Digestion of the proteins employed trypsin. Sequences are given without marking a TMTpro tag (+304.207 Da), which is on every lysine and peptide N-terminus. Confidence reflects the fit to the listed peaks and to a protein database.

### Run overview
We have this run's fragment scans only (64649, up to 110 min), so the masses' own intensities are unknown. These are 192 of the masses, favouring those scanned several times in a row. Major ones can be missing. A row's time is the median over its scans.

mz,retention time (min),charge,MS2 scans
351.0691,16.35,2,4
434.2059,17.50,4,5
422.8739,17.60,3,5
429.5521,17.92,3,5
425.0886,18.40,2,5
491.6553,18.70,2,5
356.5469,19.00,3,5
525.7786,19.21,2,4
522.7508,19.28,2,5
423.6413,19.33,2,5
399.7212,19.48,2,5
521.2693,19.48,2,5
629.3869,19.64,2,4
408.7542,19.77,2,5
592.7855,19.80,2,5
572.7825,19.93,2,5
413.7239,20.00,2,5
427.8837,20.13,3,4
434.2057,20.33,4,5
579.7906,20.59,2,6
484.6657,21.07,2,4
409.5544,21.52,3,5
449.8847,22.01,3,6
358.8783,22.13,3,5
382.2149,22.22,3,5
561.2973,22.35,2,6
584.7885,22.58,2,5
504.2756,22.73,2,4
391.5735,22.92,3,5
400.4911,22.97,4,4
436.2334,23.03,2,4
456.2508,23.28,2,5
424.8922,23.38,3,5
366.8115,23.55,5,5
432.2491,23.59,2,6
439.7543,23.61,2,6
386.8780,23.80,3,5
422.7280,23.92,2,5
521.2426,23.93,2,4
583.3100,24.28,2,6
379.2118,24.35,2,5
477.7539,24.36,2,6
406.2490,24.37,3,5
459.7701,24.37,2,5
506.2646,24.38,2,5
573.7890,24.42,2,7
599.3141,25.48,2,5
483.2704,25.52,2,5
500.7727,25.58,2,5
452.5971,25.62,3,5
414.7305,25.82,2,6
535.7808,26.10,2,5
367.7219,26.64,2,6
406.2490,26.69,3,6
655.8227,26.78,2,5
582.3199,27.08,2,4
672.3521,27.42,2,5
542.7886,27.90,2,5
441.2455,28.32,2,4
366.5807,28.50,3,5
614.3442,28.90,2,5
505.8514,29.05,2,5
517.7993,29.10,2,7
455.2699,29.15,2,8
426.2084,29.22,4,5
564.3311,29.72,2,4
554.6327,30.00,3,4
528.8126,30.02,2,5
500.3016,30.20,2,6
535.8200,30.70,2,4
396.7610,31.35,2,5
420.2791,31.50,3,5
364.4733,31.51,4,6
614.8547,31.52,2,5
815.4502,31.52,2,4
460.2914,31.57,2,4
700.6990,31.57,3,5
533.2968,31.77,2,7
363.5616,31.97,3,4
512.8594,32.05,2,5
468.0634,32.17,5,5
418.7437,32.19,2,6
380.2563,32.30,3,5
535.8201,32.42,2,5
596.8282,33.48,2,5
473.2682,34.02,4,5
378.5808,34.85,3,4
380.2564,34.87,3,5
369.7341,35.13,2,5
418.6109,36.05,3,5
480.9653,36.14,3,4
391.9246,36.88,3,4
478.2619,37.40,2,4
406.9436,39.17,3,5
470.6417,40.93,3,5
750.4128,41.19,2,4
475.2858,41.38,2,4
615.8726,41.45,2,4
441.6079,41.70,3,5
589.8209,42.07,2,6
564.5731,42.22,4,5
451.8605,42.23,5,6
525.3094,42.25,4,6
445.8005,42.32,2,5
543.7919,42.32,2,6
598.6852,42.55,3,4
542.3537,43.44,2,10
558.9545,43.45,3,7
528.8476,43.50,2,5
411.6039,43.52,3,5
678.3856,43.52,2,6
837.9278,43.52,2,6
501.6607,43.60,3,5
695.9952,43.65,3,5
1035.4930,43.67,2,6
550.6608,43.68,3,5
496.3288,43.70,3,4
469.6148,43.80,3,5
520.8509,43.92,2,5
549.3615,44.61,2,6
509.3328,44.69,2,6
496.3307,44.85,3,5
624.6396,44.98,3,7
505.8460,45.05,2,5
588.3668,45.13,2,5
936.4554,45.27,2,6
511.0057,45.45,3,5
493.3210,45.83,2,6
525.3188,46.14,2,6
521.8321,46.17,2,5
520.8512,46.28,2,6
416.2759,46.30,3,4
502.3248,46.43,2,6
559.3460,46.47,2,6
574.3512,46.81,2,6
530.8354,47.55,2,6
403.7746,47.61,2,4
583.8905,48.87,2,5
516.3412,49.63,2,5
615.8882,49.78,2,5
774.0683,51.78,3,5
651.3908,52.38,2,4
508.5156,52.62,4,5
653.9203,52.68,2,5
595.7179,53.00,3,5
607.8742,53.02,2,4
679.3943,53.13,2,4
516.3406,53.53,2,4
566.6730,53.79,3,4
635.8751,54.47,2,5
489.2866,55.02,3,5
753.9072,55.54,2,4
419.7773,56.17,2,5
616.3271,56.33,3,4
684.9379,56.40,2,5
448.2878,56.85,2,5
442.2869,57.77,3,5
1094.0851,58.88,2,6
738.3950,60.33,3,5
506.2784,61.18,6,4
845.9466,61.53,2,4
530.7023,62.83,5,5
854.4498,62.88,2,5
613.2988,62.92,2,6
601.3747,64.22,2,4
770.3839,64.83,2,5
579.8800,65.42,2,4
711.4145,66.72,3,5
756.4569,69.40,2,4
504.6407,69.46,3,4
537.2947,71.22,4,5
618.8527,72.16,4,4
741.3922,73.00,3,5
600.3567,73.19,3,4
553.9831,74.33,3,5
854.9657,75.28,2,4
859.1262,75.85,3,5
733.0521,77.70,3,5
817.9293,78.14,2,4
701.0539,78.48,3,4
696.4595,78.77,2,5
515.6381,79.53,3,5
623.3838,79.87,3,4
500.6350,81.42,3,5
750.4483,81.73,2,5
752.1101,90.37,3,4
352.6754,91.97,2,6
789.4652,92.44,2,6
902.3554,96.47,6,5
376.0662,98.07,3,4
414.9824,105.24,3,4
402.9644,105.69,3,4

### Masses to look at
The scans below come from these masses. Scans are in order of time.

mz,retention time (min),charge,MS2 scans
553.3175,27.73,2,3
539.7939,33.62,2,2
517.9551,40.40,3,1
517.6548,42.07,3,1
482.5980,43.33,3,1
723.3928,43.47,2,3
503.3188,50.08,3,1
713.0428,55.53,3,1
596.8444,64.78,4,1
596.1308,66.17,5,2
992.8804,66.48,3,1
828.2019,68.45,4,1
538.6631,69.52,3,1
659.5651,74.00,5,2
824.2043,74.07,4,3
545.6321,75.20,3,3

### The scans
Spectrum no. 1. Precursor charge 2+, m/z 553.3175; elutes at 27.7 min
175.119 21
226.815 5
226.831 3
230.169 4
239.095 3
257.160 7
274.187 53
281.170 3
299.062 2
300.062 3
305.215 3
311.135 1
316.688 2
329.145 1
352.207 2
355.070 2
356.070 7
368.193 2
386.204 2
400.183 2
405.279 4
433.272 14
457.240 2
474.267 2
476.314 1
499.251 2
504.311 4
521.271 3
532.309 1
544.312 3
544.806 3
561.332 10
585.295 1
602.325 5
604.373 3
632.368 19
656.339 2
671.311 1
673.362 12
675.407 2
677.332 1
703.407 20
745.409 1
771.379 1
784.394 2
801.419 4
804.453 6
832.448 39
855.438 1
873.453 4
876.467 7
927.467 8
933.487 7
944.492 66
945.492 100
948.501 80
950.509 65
Proposed peptide: QAGAAEVR (99%)
Assigned peaks: 175.12 is y1; 257.16 is y2-NH3; 274.19 is y2; 305.22 is intact tag; 329.15 is internal-GAAE; 386.20 is y3-NH3; 405.28 is a1; 433.27 is b1; 457.24 is y4-NH3; 474.27 is y4; 476.31 is a2; 504.31 is b2; 544.31 is precursor-H2O^2; 544.81 is precursor-NH3^2; 561.33 is b3; 585.30 is y6-NH3; 602.33 is y6; 604.37 is a4; 632.37 is b4; 656.34 is y7-NH3; 673.36 is y7; 675.41 is a5; 703.41 is b5; 804.45 is a6; 832.45 is b6

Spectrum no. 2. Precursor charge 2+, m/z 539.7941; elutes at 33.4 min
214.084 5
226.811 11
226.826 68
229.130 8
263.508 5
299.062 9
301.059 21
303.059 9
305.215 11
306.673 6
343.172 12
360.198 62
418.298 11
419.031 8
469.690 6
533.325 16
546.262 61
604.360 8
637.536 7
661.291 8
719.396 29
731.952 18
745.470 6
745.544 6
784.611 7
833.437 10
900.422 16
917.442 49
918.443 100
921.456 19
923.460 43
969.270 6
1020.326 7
Proposed peptide: IN(+0.98)ADNAR (95%); alternatively LN(+0.98)ADNAR (5%)
Assigned peaks, taking the likeliest candidate: 229.13 is y2-NH3; 305.22 is intact tag; 343.17 is y3-NH3; 360.20 is y3; 418.30 is b1; 533.33 is b2; 546.26 is y5; 604.36 is b3; 661.29 is y6; 719.40 is b4; 833.44 is b5

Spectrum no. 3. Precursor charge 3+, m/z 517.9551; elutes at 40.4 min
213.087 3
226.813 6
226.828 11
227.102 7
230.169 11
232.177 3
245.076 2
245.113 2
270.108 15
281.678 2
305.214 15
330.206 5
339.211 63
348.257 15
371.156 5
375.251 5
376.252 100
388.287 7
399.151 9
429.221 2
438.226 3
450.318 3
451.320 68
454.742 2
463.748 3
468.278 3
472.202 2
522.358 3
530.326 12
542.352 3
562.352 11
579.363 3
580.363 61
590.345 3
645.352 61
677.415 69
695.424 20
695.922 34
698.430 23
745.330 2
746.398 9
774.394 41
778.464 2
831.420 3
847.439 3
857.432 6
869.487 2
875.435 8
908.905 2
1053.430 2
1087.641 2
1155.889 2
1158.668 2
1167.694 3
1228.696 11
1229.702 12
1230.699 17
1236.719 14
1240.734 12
Proposed peptide: APGDETPEK (99%)
Assigned peaks: 227.10 is internal-PE; 245.08 is internal-DE; 270.11 is internal-PGD; 281.68 is y2-H2O^2; 305.21 is intact tag; 330.21 is y3-H2O^2; 339.21 is y3^2; 348.26 is a1; 376.25 is b1; 399.15 is internal-PGDE; 451.32 is y1; 530.33 is b3; 562.35 is y2-H2O; 580.36 is y2; 645.35 is b4; 677.42 is y3; 746.40 is a5; 774.39 is b5; 778.46 is y4; 857.43 is b6-H2O; 875.44 is b6

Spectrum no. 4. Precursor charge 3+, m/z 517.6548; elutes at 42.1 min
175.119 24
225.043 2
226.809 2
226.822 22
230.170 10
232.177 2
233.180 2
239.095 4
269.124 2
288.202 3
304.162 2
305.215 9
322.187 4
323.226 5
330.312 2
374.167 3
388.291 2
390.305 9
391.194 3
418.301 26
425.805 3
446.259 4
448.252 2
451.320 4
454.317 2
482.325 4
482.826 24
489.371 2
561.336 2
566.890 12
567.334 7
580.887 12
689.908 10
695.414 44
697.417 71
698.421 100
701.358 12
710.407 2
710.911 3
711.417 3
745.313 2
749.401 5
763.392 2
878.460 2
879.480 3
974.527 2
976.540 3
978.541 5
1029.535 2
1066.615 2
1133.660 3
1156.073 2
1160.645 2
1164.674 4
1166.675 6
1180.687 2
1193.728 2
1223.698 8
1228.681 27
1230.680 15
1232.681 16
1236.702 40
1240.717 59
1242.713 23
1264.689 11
Proposed peptide: IKGGPVSER (60%); alternatively LKGGPVSER (35%)
Assigned peaks, taking the likeliest candidate: 175.12 is y1; 304.16 is y2; 305.22 is intact tag; 374.17 is y3-NH3; 390.31 is a1; 391.19 is y3; 418.30 is b1; 425.81 is b2^2; 454.32 is b3^2; 482.83 is b4^2; 567.33 is y8^2; 580.89 is b6^2; 701.36 is y7; 1133.66 is y8

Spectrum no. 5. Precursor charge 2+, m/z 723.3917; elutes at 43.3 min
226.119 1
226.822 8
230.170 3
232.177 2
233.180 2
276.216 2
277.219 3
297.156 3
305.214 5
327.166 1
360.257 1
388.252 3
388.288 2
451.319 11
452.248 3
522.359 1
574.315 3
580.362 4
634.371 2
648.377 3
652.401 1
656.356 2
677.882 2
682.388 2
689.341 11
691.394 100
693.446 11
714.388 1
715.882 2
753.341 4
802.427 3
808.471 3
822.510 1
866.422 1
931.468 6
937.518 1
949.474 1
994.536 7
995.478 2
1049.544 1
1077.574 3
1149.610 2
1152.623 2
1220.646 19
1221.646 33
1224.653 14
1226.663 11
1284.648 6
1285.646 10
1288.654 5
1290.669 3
Proposed peptide: M(+15.99)GEDLEK (90%)
Assigned peaks: 305.21 is intact tag; 451.32 is y1; 452.25 is b1; 574.32 is b3-CH4SO; 580.36 is y2; 689.34 is b4-CH4SO; 691.39 is precursor-CH4SO^2; 693.45 is y3; 714.39 is precursor-H2O^2; 753.34 is b4; 802.43 is b5-CH4SO; 808.47 is y4; 866.42 is b5; 931.47 is b6-CH4SO; 937.52 is y5; 994.54 is y6

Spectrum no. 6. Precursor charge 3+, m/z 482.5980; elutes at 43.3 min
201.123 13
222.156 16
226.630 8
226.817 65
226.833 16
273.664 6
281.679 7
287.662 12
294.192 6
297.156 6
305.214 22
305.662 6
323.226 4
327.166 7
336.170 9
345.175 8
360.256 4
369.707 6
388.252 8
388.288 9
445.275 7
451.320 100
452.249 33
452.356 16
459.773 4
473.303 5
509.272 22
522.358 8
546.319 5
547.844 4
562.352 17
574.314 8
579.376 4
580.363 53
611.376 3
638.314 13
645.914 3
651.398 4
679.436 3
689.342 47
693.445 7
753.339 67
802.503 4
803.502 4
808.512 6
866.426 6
Same neutral mass as scan 5, at another charge and at about the same time. Shared peaks include scan 5's b1, b4, b5, y1, y2 and y3.
Proposed peptide: M(+15.99)GEDLEK (99%)
Assigned peaks: 281.68 is y2-H2O^2; 305.21 is intact tag; 445.28 is b2-CH4SO; 451.32 is y1; 452.25 is b1; 509.27 is b2; 562.35 is y2-H2O; 574.31 is b3-CH4SO; 580.36 is y2; 638.31 is b3; 689.34 is b4-CH4SO; 693.45 is y3; 753.34 is b4; 866.43 is b5

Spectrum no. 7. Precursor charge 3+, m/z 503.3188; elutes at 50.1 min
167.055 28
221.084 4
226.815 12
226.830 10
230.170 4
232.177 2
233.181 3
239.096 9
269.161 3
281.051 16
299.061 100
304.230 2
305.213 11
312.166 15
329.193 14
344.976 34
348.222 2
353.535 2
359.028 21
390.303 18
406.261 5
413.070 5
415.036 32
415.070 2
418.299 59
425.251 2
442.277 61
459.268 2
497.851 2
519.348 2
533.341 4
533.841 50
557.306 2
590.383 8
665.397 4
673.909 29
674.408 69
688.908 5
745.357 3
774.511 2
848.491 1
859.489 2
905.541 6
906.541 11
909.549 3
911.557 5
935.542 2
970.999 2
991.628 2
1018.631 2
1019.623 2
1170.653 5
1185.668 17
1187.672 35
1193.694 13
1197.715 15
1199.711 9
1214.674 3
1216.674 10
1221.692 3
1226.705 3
Proposed peptide: TLKDIPGR (98%)
Assigned peaks: 305.21 is intact tag; 312.17 is y3-NH3; 329.19 is y3; 406.26 is b1; 425.25 is y4-NH3; 442.28 is y4; 519.35 is b2; 533.84 is b4^2; 557.31 is y5; 590.38 is b5^2

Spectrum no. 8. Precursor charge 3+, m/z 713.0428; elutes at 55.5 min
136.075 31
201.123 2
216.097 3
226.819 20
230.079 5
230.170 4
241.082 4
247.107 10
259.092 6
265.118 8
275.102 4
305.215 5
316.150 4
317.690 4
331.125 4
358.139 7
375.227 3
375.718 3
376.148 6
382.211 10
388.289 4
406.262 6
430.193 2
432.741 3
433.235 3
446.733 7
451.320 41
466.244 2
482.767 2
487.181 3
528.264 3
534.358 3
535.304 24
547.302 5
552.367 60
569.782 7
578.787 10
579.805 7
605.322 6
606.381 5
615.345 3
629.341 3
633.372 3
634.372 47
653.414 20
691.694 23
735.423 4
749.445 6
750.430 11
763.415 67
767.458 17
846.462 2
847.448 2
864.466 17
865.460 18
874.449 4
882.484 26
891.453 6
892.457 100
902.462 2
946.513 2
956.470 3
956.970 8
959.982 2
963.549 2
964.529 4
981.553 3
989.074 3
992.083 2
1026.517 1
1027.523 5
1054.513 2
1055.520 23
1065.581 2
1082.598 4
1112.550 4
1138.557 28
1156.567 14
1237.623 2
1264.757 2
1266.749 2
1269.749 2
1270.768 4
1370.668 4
Proposed peptide: TEVEEYTVDNTTK (99%)
Assigned peaks: 136.08 is immonium Y; 201.12 is internal-TV; 216.10 is internal-NT; 230.08 is internal-DN; 241.08 is internal-EE-H2O; 247.11 is internal-YT-H2O; 259.09 is internal-EE; 265.12 is internal-YT; 305.22 is intact tag; 316.15 is internal-TVD; 331.13 is internal-DNT; 375.23 is y4-H2O^2; 375.72 is y4-NH3^2; 406.26 is b1; 430.19 is internal-TVDN; 432.74 is y5-H2O^2; 433.24 is y5-NH3^2; 451.32 is y1; 482.77 is y6-NH3^2; 534.36 is y2-H2O; 535.30 is b2; 552.37 is y2; 606.38 is a3; 634.37 is b3; 653.41 is y3; 735.42 is a4; 749.45 is y4-H2O; 750.43 is y4-NH3; 763.42 is b4; 767.46 is y4; 864.47 is y5-H2O; 865.46 is y5-NH3; 874.45 is b5-H2O; 882.48 is y5; 892.46 is b5; 963.55 is y6-H2O; 964.53 is y6-NH3; 981.55 is y6; 1027.52 is a6; 1055.52 is b6; 1065.58 is y7-NH3; 1082.60 is y7; 1138.56 is b7-H2O; 1156.57 is b7; 1237.62 is b8-H2O; 1370.67 is b9

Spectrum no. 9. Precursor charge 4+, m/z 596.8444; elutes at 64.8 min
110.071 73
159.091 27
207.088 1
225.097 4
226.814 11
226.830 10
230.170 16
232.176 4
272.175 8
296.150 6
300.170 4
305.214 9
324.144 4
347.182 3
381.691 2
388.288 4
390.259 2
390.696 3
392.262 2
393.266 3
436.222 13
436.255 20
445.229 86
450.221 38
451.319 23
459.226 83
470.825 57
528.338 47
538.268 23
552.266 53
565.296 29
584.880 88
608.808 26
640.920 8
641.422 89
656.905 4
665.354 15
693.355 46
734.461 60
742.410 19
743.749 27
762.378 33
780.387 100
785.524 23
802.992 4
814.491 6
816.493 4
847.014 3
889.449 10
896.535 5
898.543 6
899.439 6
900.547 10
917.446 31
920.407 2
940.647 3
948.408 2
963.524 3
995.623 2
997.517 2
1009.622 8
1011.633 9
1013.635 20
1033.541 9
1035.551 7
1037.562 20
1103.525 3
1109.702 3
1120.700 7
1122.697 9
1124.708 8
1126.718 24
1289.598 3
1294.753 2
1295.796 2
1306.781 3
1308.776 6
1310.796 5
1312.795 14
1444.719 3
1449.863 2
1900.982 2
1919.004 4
Proposed peptide: MEQSHWLLDGKK (99%)
Assigned peaks: 110.07 is immonium H; 159.09 is immonium W; 207.09 is internal-SH-H2O; 225.10 is internal-SH; 272.18 is internal-WL-CO; 296.15 is internal-HW-CO; 300.17 is internal-WL; 305.21 is intact tag; 324.14 is internal-HW; 390.26 is y5^3; 436.26 is b1; 450.22 is b5-H2O^2; 451.32 is y1; 459.23 is b5^2; 470.83 is y3^2; 528.34 is y4^2; 552.27 is b6^2; 565.30 is b2; 584.88 is y5^2; 608.81 is b7^2; 641.42 is y6^2; 665.35 is b8^2; 693.36 is b3; 734.46 is y7^2; 762.38 is b4-H2O; 780.39 is b4; 802.99 is y8^2; 889.45 is a5; 899.44 is b5-H2O; 917.45 is b5; 940.65 is y3; 1103.53 is b6; 1444.72 is b9

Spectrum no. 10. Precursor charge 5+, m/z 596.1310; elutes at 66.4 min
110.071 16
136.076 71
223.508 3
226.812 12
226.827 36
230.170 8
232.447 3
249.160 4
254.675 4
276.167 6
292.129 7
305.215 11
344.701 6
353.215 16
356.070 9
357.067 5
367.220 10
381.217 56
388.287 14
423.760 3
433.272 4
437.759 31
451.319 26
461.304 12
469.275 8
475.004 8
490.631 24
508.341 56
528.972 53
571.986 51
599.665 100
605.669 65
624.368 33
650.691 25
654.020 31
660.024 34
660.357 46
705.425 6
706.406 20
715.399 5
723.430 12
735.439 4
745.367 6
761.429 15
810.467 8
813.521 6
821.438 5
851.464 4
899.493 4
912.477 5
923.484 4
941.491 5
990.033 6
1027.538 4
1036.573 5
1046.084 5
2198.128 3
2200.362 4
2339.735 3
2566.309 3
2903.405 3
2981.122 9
Proposed peptide: GVYHLYKDETYLYQSGK (99%)
Assigned peaks: 110.07 is immonium H; 136.08 is immonium Y; 254.68 is y2^2; 292.13 is internal-YQ; 305.22 is intact tag; 353.22 is y4-H2O^2; 381.22 is b4^2; 437.76 is b5^2; 451.32 is y1; 461.30 is b2; 490.63 is b7^3; 508.34 is y2; 528.97 is b8^3; 571.99 is b9^3; 605.67 is b10^3; 624.37 is b3; 660.02 is b11^3; 660.36 is b11^3 iso1; 705.43 is y4-H2O; 706.41 is y4-NH3; 723.43 is y4; 735.44 is b7^2; 761.43 is b4; 899.49 is b10-NH3^2

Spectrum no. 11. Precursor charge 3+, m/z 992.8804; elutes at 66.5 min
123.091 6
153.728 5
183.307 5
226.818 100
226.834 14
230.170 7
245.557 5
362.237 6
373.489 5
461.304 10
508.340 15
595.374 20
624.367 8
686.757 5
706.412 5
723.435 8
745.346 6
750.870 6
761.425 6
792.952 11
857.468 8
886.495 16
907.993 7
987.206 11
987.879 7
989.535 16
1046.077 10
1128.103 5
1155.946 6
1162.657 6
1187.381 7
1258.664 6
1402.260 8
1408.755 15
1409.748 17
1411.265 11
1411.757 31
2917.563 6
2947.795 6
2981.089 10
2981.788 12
Same neutral mass as scan 10, at another charge and at about the same time. The peaks in common include that scan's b2, b3, b4, y2 and y4.
Proposed peptide: GVYHLYKDETYLYQSGK (99%)
Assigned peaks: 362.24 is b1; 461.30 is b2; 508.34 is y2; 595.37 is y3; 624.37 is b3; 706.41 is y4-NH3; 723.44 is y4; 761.43 is b4; 792.95 is b8^2; 857.47 is b9^2; 886.50 is y5; 907.99 is b10^2; 987.21 is precursor-NH3^3; 989.54 is b11^2; 1046.08 is b12^2; 1162.66 is y7; 1258.66 is y15^2

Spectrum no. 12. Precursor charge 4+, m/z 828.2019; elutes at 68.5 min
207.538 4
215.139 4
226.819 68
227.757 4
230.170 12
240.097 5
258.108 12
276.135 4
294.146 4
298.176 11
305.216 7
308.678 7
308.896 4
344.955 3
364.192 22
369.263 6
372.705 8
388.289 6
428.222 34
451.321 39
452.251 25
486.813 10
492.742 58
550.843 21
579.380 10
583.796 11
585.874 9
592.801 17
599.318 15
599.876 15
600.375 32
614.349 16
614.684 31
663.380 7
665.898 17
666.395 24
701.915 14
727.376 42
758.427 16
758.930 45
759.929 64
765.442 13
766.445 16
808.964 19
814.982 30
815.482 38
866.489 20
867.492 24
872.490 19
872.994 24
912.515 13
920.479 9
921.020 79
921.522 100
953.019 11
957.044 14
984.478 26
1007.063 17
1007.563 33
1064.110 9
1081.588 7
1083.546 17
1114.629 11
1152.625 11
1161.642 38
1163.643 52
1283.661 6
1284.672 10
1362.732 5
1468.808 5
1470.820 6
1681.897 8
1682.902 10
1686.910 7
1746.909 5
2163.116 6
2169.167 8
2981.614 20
Proposed peptide: M(+15.99)FQQEVTITAPN(+0.98)GLHTRPAAQFVK (90%)
Assigned peaks: 305.22 is intact tag; 451.32 is y1; 452.25 is b1; 599.32 is b2; 614.35 is y14^3; 614.68 is y14^3 iso1; 663.38 is b3-CH4SO; 727.38 is b3; 814.98 is y12^2; 815.48 is y12^2 iso1; 872.49 is y13^2; 872.99 is y13^2 iso1; 912.52 is y14-NH3^2; 920.48 is b5-CH4SO; 921.02 is y14^2; 921.52 is y14^2 iso1; 984.48 is b5; 1007.06 is y16^2; 1007.56 is y16^2 iso1; 1083.55 is b6

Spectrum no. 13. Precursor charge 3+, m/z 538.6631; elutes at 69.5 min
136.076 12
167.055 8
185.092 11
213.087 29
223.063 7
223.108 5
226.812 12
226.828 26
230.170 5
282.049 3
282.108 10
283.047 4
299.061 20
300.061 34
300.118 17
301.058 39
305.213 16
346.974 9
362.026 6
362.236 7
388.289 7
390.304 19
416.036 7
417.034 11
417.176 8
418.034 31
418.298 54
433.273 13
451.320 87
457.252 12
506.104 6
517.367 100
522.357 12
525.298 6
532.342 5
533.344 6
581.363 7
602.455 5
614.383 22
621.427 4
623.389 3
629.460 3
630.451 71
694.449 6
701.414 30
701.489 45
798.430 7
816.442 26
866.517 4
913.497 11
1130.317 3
Proposed peptide: IVIAPDSYK (99%)
Assigned peaks: 136.08 is immonium Y; 185.09 is internal-PD-CO; 213.09 is internal-PD; 282.11 is internal-PDS-H2O; 300.12 is internal-PDS; 305.21 is intact tag; 390.30 is a1; 418.30 is b1; 451.32 is y1; 457.25 is y5^2; 517.37 is b2; 602.46 is a3; 614.38 is y2; 630.45 is b3; 701.41 is y3; 701.49 is b4; 798.43 is y4-H2O; 816.44 is y4; 913.50 is y5

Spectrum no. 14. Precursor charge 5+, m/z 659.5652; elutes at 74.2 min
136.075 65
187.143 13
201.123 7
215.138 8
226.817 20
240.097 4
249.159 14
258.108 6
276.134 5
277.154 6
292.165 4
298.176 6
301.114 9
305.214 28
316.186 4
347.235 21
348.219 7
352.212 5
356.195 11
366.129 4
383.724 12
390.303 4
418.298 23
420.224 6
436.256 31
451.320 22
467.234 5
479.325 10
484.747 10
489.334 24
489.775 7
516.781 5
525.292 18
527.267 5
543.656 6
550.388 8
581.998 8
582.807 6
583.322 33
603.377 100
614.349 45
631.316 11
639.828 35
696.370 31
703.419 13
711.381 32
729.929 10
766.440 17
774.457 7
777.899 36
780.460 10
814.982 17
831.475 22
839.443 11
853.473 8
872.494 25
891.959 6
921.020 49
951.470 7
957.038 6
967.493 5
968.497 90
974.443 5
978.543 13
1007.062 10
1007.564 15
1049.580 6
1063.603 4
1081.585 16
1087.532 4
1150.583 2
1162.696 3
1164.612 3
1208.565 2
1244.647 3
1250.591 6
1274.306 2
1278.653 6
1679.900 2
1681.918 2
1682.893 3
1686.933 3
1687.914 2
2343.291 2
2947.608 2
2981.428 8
Against scan 12, the neutral mass is about 15.99 Da lighter. Shared peaks include that scan's y1, y12^2, y13^2, y14^2, y14^3 and y16^2. Moved by the same mass: scan 12's b1 to 436.26, b2 to 583.32, b3 to 711.38.
Proposed peptide: MFQQEVTITAPN(+0.98)GLHTRPAAQFVK (99%)
Assigned peaks: 298.18 is internal-TIT-H2O; 305.21 is intact tag; 316.19 is internal-TIT; 436.26 is b1; 451.32 is y1; 543.66 is y12^3; 550.39 is y2; 582.00 is y13^3; 583.32 is b2; 614.35 is y14^3; 711.38 is b3; 729.93 is y10^2; 814.98 is y12^2; 839.44 is b4; 872.49 is y13^2; 921.02 is y14^2; 1007.06 is y16^2; 1007.56 is y16^2 iso1; 1063.60 is y17^2; 1150.58 is b7-H2O

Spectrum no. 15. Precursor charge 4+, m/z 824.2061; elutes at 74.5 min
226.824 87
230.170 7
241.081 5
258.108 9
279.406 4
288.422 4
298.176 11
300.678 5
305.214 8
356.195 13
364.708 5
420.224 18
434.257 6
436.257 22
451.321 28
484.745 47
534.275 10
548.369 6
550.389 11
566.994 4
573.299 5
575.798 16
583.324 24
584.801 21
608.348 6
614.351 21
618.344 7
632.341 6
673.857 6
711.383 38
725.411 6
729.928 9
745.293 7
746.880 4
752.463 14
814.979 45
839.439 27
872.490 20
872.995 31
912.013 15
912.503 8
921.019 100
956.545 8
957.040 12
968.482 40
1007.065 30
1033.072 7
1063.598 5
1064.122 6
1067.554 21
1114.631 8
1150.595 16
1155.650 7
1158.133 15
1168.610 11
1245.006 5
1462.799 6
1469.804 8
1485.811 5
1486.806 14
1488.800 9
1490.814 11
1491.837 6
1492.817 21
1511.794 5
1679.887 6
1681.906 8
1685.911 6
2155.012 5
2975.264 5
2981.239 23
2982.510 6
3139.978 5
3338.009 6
Same neutral mass as scan 14, at another charge and at about the same time. Shared peaks include that scan's y2, y10^2, y12^2, y13^2, y14^2, y14^3, y16^2 and y17^2.
Proposed peptide: MFQQEVTITAPN(+0.98)GLHTRPAAQFVK (99%)
Assigned peaks: 258.11 is internal-QE; 305.21 is intact tag; 436.26 is b1; 451.32 is y1; 550.39 is y2; 583.32 is b2; 614.35 is y14^3; 711.38 is b3; 729.93 is y10^2; 814.98 is y12^2; 839.44 is b4; 872.49 is y13^2; 873.00 is y13^2 iso1; 912.01 is y14-H2O^2; 912.50 is y14-NH3^2; 921.02 is y14^2; 956.55 is y15^2; 957.04 is y15^2 iso1; 968.48 is b5; 1007.07 is y16^2; 1063.60 is y17^2; 1067.55 is b6; 1150.60 is b7-H2O; 1168.61 is b7

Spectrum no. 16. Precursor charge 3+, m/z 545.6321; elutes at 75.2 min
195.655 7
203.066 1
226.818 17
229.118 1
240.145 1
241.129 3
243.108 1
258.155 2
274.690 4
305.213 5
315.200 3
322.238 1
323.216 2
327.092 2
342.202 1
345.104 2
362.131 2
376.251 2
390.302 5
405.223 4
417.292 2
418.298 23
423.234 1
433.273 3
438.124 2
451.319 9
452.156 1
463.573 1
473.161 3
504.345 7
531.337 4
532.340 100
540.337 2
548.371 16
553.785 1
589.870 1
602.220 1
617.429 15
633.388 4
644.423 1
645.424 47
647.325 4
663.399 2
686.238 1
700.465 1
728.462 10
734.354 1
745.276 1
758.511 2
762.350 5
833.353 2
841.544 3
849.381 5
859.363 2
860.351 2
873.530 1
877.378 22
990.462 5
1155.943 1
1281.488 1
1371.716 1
Proposed peptide: INLLDDNQFT(-18.01)R (85%)
Assigned peaks: 229.12 is internal-LD; 240.15 is y2-H2O; 241.13 is y2-NH3; 243.11 is internal-NQ; 258.16 is y2; 305.21 is intact tag; 342.20 is internal-LLD; 345.10 is internal-DDN; 390.30 is a1; 405.22 is y3; 418.30 is b1; 473.16 is internal-DDNQ; 504.35 is a2; 532.34 is b2; 617.43 is a3; 645.42 is b3; 647.33 is y5; 758.51 is b4; 762.35 is y6; 859.36 is y7-H2O; 860.35 is y7-NH3; 873.53 is b5; 877.38 is y7; 990.46 is y8

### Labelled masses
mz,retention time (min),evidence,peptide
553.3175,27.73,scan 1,QAGAAEVR
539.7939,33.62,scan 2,IN(+0.98)ADNAR
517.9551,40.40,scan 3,APGDETPEK
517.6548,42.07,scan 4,IKGGPVSER (I or L uncertain)
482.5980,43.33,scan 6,M(+15.99)GEDLEK
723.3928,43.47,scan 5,M(+15.99)GEDLEK
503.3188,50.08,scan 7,TLKDIPGR
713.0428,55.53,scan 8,TEVEEYTVDNTTK
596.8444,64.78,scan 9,MEQSHWLLDGKK
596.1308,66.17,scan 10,GVYHLYKDETYLYQSGK
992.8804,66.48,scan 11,GVYHLYKDETYLYQSGK
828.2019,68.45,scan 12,M(+15.99)FQQEVTITAPN(+0.98)GLHTRPAAQFVK
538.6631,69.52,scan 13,IVIAPDSYK
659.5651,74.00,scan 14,MFQQEVTITAPN(+0.98)GLHTRPAAQFVK
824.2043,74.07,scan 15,MFQQEVTITAPN(+0.98)GLHTRPAAQFVK
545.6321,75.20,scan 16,INLLDDNQFT(-18.01)R